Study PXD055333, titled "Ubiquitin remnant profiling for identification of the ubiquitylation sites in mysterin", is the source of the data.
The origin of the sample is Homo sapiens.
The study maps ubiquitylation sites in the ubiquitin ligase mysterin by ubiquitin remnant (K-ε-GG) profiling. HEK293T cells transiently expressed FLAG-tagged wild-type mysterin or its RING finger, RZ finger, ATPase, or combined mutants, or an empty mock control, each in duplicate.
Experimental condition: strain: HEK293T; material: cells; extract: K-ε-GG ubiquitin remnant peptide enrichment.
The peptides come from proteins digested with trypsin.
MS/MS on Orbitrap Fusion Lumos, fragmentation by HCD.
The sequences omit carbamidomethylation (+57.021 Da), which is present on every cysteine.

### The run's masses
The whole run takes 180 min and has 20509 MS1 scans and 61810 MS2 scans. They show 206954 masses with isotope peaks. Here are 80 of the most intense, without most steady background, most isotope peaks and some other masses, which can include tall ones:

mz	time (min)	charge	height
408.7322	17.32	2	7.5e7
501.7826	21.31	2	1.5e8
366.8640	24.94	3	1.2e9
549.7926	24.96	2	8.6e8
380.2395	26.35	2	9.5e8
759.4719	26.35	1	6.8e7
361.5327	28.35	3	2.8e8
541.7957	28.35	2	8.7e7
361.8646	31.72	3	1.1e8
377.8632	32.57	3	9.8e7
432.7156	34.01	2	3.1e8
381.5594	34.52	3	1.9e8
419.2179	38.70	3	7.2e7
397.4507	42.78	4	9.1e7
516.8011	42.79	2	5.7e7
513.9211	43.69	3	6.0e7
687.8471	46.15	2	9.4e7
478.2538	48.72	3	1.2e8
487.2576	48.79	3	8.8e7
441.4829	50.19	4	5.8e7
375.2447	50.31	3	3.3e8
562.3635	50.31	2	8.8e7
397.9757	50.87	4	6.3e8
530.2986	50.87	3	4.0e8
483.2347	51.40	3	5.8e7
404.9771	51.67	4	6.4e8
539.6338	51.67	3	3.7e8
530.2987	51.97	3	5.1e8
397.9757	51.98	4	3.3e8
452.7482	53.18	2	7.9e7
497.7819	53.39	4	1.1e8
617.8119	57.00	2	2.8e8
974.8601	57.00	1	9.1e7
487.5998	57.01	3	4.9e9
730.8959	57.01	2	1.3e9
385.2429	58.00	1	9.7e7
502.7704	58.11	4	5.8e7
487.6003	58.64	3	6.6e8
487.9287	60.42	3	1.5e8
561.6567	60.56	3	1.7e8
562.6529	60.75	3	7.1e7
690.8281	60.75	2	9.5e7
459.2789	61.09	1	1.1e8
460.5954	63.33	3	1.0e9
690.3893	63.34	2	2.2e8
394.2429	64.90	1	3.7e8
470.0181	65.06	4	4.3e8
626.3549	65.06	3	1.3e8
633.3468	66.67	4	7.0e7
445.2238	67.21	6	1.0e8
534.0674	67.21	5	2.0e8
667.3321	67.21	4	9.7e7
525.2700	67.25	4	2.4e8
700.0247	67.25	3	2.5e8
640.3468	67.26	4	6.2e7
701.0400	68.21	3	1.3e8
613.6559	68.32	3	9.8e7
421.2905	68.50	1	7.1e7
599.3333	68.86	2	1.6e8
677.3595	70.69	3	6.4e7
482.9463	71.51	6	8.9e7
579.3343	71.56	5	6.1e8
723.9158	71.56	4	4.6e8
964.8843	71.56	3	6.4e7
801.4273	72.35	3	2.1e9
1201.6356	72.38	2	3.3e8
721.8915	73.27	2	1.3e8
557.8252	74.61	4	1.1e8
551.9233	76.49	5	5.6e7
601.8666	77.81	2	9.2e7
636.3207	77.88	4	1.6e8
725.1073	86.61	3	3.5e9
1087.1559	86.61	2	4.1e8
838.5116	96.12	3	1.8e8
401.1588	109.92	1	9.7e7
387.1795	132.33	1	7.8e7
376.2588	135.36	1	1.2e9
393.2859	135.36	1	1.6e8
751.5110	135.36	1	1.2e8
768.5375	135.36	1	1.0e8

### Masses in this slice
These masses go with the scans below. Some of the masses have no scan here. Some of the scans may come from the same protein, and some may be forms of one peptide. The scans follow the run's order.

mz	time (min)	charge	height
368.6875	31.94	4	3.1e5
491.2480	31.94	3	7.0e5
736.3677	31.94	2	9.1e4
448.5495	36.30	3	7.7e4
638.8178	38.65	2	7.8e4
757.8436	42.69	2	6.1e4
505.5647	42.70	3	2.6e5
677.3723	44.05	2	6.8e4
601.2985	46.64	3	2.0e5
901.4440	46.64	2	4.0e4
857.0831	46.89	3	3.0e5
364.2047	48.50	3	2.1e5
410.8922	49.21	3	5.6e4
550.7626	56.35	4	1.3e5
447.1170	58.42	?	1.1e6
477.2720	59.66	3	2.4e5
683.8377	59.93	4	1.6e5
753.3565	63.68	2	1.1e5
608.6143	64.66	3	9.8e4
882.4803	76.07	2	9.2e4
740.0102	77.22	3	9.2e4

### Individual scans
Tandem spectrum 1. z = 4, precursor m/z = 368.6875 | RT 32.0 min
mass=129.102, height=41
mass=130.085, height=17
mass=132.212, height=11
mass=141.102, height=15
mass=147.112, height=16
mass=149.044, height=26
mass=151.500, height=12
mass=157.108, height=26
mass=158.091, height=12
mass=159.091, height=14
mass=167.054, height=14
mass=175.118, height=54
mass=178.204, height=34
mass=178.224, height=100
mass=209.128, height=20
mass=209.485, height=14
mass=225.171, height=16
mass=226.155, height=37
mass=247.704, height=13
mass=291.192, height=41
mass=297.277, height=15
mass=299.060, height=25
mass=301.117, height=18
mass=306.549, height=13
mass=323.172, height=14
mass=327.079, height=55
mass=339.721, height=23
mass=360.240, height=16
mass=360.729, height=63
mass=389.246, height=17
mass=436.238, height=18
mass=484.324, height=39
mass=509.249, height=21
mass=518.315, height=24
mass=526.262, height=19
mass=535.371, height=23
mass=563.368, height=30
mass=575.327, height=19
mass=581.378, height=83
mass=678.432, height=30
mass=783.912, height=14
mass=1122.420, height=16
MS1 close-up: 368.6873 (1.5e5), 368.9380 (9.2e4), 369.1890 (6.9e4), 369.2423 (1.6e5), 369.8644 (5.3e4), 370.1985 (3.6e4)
Fragment assignments: y1 147.112; y2 389.246; y3 575.327; b2 226.155; b5 526.262; y1-H2O 129.102; y1-NH3 130.085; b2-NH3 209.128; b3-NH3 323.172; imm(W) 159.091
First choice: KPNEGADGQWK(+114.04)K
Confidence: highly likely, 90%
Next best: none in contention
Protein: SERPINE1 mRNA-binding protein 1 (SERBP1, Q8NC51)

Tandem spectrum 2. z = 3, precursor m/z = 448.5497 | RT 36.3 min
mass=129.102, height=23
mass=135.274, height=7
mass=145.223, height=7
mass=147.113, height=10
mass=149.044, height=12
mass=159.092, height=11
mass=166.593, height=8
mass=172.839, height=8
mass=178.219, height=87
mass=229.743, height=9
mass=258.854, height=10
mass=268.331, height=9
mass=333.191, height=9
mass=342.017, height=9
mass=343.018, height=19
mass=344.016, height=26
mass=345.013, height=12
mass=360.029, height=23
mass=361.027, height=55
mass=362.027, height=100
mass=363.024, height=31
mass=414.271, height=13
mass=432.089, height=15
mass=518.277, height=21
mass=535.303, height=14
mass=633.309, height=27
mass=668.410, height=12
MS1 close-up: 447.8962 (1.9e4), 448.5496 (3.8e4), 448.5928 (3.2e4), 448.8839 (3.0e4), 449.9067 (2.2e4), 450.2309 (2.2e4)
Fragment assignments: y1 147.113; y2 333.191; y4 518.277; y5 633.309; y1-H2O 129.102; imm(W) 159.092
First choice: K(+114.04)PNEGADGQWK
Confidence: highly likely, 90%
Next best: none in contention
Protein: SERPINE1 mRNA-binding protein 1 (SERBP1, Q8NC51)

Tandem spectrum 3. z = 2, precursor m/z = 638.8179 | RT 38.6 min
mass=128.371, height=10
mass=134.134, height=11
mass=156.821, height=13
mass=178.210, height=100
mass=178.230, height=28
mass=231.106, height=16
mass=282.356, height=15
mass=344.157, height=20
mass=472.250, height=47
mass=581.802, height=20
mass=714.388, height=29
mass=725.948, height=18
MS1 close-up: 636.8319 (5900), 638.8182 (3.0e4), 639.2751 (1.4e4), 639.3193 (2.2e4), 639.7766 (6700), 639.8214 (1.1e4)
Fragment assignments: y5 344.157; y6 472.250; y7 714.388; y11(2+) 581.802
First choice: GGGDYLK(+114.04)KPGGGG
Confidence: more likely than not, 65%
Next best: GGGDYLKK(+114.04)PGGGG - less likely, 20%
Protein: 1-acyl-sn-glycerol-3-phosphate acyltransferase alpha (AGPAT1, Q99943)

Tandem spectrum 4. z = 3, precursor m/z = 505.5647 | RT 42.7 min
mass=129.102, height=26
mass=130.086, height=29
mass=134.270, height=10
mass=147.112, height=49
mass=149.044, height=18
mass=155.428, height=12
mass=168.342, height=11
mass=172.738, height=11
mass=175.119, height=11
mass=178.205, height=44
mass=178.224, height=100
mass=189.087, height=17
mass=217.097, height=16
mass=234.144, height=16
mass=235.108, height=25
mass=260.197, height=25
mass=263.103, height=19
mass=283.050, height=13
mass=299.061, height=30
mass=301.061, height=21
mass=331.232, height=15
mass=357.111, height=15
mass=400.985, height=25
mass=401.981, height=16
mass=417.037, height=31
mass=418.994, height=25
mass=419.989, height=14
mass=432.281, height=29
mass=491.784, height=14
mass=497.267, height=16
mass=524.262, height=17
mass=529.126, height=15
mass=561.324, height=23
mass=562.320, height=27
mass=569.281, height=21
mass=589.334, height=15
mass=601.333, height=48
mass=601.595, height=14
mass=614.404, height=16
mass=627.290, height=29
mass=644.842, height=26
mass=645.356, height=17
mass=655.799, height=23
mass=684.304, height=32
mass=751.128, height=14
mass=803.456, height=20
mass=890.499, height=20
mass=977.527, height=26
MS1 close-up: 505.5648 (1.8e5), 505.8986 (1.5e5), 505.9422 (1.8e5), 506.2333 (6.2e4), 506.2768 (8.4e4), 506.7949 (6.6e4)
Fragment assignments: y1 147.112; y2 260.197; y3 331.232; y4 432.281; y5 561.324; y6 803.456; y7 890.499; y8 977.527; y9(2+) 569.281; y11(2+) 684.304; b2 263.103; y1-H2O 129.102; y1-NH3 130.086; a2 235.108
First choice: FDDCSSK(+114.04)ETAIK
Confidence: almost certain, 99%
Next best: none in contention
Protein: Probable ATP-dependent RNA helicase DHX40 (DHX40, Q8IX18)

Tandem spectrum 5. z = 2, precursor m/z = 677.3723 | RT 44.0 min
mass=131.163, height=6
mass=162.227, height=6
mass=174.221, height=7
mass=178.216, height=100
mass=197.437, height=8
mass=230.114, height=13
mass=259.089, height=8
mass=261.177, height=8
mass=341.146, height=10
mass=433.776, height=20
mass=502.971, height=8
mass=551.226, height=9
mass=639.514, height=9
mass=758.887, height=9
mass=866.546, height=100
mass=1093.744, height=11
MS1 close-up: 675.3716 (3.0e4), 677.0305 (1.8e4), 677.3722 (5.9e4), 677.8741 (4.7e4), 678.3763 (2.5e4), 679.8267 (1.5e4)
Fragment assignments: y7 866.546; y7(2+) 433.776; b2 259.089
First choice: EETQPPVALK(+114.04)K
Confidence: about even, 45%
Next best: EETQPPVALKK(+114.04) - less likely, 10%; another sequence or form - about even, 45%
Protein: SERPINE1 mRNA-binding protein 1 (SERBP1, Q8NC51), if the peptide is right

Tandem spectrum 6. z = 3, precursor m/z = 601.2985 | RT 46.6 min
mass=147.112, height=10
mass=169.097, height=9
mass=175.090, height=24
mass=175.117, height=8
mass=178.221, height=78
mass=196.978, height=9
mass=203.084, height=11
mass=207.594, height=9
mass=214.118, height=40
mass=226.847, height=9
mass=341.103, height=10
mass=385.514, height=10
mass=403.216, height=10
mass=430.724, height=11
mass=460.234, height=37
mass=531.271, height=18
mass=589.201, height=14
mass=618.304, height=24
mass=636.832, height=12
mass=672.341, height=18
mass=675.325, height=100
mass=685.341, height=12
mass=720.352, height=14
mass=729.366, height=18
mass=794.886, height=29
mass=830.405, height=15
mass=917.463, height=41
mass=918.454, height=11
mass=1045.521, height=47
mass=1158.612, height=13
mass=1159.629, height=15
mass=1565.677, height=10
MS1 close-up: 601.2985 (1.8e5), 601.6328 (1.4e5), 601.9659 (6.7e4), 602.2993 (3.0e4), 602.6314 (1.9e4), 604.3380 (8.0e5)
Fragment assignments: y1 175.117; y3 403.216; y4 460.234; y5 531.271; y6 618.304; y7 675.325; y8 917.463; y9 1045.521; y10 1158.612; y11(2+) 636.832; y13(2+) 729.366; y14(2+) 794.886; y15(2+) 830.405; b3 214.118; y12-NH3(2+) 685.341; int. AM-CO 175.090; int. AM 203.084
First choice: AAAMANNLQK(+114.04)GSAGPMR
Confidence: almost certain, 99%
Next best: none in contention
Protein: RNA-binding protein 39 (RBM39, Q14498)

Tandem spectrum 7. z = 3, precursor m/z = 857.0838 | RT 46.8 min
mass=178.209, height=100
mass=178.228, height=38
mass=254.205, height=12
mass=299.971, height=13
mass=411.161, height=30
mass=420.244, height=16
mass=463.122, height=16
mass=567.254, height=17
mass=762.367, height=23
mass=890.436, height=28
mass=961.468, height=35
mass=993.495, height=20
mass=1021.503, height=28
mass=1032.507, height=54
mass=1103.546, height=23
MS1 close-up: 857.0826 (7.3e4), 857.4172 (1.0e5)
Fragment assignments: y8 762.367; y9 890.436; y10 961.468; y11 1032.507; y12 1103.546; y22(2+) 1021.503; b6-H2O 411.161; b8-H2O 567.254
First choice: EAGGGGVGGPGAK(+114.04)SAAQAAAQTNSNAAGK
Confidence: about even, 60%
Next best: another sequence or form - about even, 40%
Protein: SERPINE1 mRNA-binding protein 1 (SERBP1, Q8NC51), if the peptide is right

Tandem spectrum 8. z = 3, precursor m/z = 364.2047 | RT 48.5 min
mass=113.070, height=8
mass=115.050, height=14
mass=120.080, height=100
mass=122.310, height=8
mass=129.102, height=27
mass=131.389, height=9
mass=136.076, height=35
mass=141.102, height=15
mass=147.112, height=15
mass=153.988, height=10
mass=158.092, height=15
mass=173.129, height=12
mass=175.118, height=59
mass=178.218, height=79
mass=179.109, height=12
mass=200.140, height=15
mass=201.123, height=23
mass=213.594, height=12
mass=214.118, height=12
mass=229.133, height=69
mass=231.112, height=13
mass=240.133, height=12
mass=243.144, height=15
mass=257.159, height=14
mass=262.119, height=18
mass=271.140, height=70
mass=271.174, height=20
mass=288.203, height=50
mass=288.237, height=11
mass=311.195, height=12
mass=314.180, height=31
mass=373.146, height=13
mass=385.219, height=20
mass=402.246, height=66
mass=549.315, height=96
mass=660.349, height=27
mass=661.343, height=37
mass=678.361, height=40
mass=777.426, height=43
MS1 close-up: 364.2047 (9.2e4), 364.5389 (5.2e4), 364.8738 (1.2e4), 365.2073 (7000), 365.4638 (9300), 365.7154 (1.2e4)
Fragment assignments: y1 175.118; y2 288.203; y3 402.246; y4 549.315; y5 678.361; y6 777.426; b2 314.180; y1-NH3 158.092; y2-NH3 271.174; y3-NH3 385.219; y5-H2O 660.349; int. FN 262.119; imm(F) 120.080
First choice: AK(+114.04)VEFNIR
Confidence: almost certain, 99%
Next best: none in contention
Protein: SERPINE1 mRNA-binding protein 1 (SERBP1, Q8NC51)

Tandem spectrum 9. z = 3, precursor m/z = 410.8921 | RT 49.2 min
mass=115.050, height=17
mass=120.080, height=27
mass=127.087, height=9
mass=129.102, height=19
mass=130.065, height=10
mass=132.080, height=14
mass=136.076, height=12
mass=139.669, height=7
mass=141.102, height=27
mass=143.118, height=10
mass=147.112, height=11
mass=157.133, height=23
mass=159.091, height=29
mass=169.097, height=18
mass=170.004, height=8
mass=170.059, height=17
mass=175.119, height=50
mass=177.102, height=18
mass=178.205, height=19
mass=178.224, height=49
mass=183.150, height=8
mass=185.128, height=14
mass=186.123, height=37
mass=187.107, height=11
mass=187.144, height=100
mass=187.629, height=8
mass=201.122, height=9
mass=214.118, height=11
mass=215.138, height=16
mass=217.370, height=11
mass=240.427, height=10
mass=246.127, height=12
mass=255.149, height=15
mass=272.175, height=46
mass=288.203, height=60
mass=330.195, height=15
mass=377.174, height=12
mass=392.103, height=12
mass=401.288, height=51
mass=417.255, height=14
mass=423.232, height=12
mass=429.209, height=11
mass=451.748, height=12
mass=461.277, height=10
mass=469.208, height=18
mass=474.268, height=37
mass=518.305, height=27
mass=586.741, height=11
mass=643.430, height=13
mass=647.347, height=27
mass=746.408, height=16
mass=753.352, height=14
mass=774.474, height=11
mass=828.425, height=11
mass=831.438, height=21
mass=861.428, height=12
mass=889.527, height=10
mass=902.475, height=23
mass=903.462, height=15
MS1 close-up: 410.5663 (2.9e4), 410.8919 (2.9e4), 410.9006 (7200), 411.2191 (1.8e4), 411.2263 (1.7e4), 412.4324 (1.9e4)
Fragment assignments: y1 175.119; y2 288.203; y3 401.288; y4 643.430; y5 774.474; b2 214.118; a2 186.123
First choice: NVENMK(+114.04)ILR
Confidence: highly likely, 90%
Next best: none in contention
Protein: 1-acyl-sn-glycerol-3-phosphate acyltransferase alpha (AGPAT1, Q99943)

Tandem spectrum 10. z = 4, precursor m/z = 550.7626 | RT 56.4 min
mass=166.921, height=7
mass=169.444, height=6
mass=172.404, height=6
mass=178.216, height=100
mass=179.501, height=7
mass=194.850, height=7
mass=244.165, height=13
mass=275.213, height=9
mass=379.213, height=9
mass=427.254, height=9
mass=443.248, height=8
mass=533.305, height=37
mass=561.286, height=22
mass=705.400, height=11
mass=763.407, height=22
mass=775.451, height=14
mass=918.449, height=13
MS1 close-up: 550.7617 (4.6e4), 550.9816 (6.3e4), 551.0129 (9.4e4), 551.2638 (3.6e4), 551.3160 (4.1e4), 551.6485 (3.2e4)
Fragment assignments: y2 244.165; y5 561.286; y8 918.449
First choice: GGSGSHNWGTVK(+114.04)DELTESPK
Confidence: about even, 60%
Next best: another sequence or form - about even, 40%
Protein: SERPINE1 mRNA-binding protein 1 (SERBP1, Q8NC51), if the peptide is right

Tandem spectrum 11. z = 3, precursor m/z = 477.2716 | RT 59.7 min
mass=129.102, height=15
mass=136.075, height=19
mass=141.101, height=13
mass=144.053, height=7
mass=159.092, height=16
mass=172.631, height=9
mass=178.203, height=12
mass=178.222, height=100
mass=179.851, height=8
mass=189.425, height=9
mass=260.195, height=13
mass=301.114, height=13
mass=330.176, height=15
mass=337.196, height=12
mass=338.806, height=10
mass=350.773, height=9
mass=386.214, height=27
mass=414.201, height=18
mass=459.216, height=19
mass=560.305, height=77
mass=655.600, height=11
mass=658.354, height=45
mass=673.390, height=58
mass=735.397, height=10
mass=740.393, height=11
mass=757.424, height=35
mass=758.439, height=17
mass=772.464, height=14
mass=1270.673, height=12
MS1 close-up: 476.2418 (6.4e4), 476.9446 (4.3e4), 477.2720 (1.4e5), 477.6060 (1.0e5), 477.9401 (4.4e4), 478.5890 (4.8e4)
Fragment assignments: y2 260.195; y5 560.305; y6 673.390; y6(2+) 337.196; y7 772.464; b2 330.176; b5 658.354; b6 757.424; y1-H2O 129.102; b6-NH3 740.393; int. GNE 301.114; int. LGNE 414.201
First choice: SK(+114.04)ISQVLGNEIK
Confidence: highly likely, 90%
Next best: none in contention
Protein: Tumor protein p53-inducible protein 11 (TP53I11, O14683)

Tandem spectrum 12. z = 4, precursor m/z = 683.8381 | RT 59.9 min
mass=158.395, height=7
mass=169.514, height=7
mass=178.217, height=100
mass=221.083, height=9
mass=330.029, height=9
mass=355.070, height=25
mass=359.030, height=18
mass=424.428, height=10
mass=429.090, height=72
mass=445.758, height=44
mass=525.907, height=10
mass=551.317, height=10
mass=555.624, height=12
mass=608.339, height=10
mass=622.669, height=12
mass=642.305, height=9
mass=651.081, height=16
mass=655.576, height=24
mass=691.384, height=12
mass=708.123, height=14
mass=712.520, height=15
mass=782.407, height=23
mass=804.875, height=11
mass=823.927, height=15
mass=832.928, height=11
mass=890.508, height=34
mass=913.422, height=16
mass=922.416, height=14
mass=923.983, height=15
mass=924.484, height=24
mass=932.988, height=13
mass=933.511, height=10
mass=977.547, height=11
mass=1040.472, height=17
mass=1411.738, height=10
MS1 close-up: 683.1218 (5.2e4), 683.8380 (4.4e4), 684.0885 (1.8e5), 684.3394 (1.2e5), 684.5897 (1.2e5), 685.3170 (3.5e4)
Fragment assignments: y4 551.317; y6 890.508; y6(2+) 445.758; y7 977.547; b16-H2O(2+) 804.875
First choice: GGSGSHNWGTVKDELTESPK(+114.04)YIQK
Confidence: about even, 60%
Next best: another sequence or form - about even, 40%
Protein: SERPINE1 mRNA-binding protein 1 (SERBP1, Q8NC51), if the peptide is right

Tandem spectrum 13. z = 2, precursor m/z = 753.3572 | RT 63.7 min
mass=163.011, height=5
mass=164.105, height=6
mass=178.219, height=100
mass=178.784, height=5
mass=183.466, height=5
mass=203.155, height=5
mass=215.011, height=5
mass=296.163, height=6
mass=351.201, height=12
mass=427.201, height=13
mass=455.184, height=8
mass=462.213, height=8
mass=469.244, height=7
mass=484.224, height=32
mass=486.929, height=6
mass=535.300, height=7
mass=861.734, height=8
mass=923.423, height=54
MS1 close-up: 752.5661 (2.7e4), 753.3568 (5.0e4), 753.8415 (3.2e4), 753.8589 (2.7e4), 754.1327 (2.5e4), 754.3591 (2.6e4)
Fragment assignments: y4 455.184; y7 923.423; y7(2+) 462.213; b3 296.163; b4 427.201; b5 484.224; int. PEK(+114.04) 469.244
First choice: (-17.03)-QLAMGVPEK(+114.04)PHSD
Confidence: highly likely, 90%
Next best: none in contention
Protein: Insulin-induced gene 1 protein (INSIG1, O15503)

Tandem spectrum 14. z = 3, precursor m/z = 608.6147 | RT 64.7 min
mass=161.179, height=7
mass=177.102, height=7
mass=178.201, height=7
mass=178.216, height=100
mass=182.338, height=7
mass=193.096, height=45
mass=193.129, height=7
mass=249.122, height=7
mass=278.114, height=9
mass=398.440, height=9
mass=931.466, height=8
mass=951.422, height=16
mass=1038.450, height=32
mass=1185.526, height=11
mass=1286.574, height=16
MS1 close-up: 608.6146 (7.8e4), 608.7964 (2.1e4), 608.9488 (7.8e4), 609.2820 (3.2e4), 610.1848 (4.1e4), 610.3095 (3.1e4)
Fragment assignments: y7 951.422; y8 1038.450; y9 1185.526; y10 1286.574; b3 278.114; a2 193.096; int. TF 249.122
First choice: GYGFITFSDSECAK(+114.04)K
Confidence: highly likely, 85%
Next best: another sequence or form - less likely, 15%
Protein: RNA-binding protein 39 (RBM39, Q14498)

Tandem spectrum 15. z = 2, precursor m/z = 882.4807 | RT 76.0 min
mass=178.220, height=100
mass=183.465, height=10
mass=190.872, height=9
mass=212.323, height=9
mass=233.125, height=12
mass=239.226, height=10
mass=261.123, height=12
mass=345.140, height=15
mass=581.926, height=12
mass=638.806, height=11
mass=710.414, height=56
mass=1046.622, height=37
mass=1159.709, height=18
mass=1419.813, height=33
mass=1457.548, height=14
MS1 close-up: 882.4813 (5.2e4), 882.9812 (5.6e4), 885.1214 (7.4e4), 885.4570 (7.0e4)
Fragment assignments: y9 1046.622; y10 1159.709; y12 1419.813; y12(2+) 710.414; b4 345.140; int. PY 261.123
First choice: (+42.01)-SGGTPYIGSK(+114.04)ISLISK
Confidence: about even, 50%
Next best: (+42.01)-SGGTPYIGSKISLISK(+114.04) - less likely, 10%; another sequence or form - about even, 40%
Protein: Protein LSM14 homolog A (LSM14A, Q8ND56), if the peptide is right

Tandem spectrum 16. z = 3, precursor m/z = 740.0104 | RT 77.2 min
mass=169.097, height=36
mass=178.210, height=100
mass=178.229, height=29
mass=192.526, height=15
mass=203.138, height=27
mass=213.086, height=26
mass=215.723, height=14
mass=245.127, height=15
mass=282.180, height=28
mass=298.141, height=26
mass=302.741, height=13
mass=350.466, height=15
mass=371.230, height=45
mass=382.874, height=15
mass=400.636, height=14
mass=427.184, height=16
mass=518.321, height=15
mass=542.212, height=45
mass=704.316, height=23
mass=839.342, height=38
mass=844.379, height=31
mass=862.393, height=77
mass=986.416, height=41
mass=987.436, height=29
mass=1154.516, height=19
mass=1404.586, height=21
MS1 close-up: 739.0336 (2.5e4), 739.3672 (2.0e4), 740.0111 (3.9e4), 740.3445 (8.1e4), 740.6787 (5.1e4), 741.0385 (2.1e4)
Fragment assignments: y2 203.138; y4 371.230; b6 704.316; b8 862.393; b8-H2O 844.379; int. PAL 282.180; int. PEA 298.141; int. PDVD 427.184; int. PDVDD 542.212
First choice: TDK(+114.04)SSASAPDVDDPEAFPALA
Confidence: about even, 60%
Next best: another sequence or form - about even, 40%
Protein: SERPINE1 mRNA-binding protein 1 (SERBP1, Q8NC51), if the peptide is right

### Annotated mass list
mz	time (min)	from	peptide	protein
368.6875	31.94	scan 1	KPNEGADGQWK(+114.04)K	SERBP1
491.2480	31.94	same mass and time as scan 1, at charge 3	KPNEGADGQWK(+114.04)K	SERBP1
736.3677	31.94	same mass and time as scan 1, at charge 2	KPNEGADGQWK(+114.04)K	SERBP1
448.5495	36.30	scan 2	K(+114.04)PNEGADGQWK	SERBP1
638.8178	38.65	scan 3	GGGDYLK(+114.04)KPGGGG (site uncertain)	AGPAT1
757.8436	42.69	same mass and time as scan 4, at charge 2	FDDCSSK(+114.04)ETAIK	DHX40
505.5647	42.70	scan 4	FDDCSSK(+114.04)ETAIK	DHX40
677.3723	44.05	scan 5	EETQPPVALK(+114.04)K (only a guess)	SERBP1, if the peptide is right
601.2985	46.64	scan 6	AAAMANNLQK(+114.04)GSAGPMR	RBM39
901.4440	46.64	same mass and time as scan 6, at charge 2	AAAMANNLQK(+114.04)GSAGPMR	RBM39
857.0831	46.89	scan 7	EAGGGGVGGPGAK(+114.04)SAAQAAAQTNSNAAGK (uncertain)	SERBP1, if the peptide is right
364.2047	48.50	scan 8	AK(+114.04)VEFNIR	SERBP1
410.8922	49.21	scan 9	NVENMK(+114.04)ILR	AGPAT1
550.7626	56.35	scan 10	GGSGSHNWGTVK(+114.04)DELTESPK (uncertain)	SERBP1, if the peptide is right
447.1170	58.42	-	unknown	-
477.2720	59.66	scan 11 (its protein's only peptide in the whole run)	SK(+114.04)ISQVLGNEIK	TP53I11 (rests on one peptide)
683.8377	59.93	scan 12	GGSGSHNWGTVKDELTESPK(+114.04)YIQK (uncertain)	SERBP1, if the peptide is right
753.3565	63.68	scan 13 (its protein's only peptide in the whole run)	(-17.03)-QLAMGVPEK(+114.04)PHSD	INSIG1 (rests on one peptide)
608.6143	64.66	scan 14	GYGFITFSDSECAK(+114.04)K	RBM39
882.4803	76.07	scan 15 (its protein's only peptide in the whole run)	(+42.01)-SGGTPYIGSK(+114.04)ISLISK (uncertain)	LSM14A, if the peptide is right (rests on one peptide)
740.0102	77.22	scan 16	TDK(+114.04)SSASAPDVDDPEAFPALA (uncertain)	SERBP1, if the peptide is right

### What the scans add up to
- Scans 1, 2 and 8: 3 peptides of SERPINE1 mRNA-binding protein 1 (SERBP1, Q8NC51). These scans cover residues 302-321 of its 408 residues. Scans 5, 7, 10, 12 and 16 may belong here too.
- Scans 3 and 9: 2 peptides of 1-acyl-sn-glycerol-3-phosphate acyltransferase alpha (AGPAT1, Q99943). These scans cover residues 62-70 and 271-283 of its 283 residues.
- Scans 6 and 14: 2 peptides of RNA-binding protein 39 (RBM39, Q14498). These scans cover residues 235-251 and 292-306 of its 530 residues.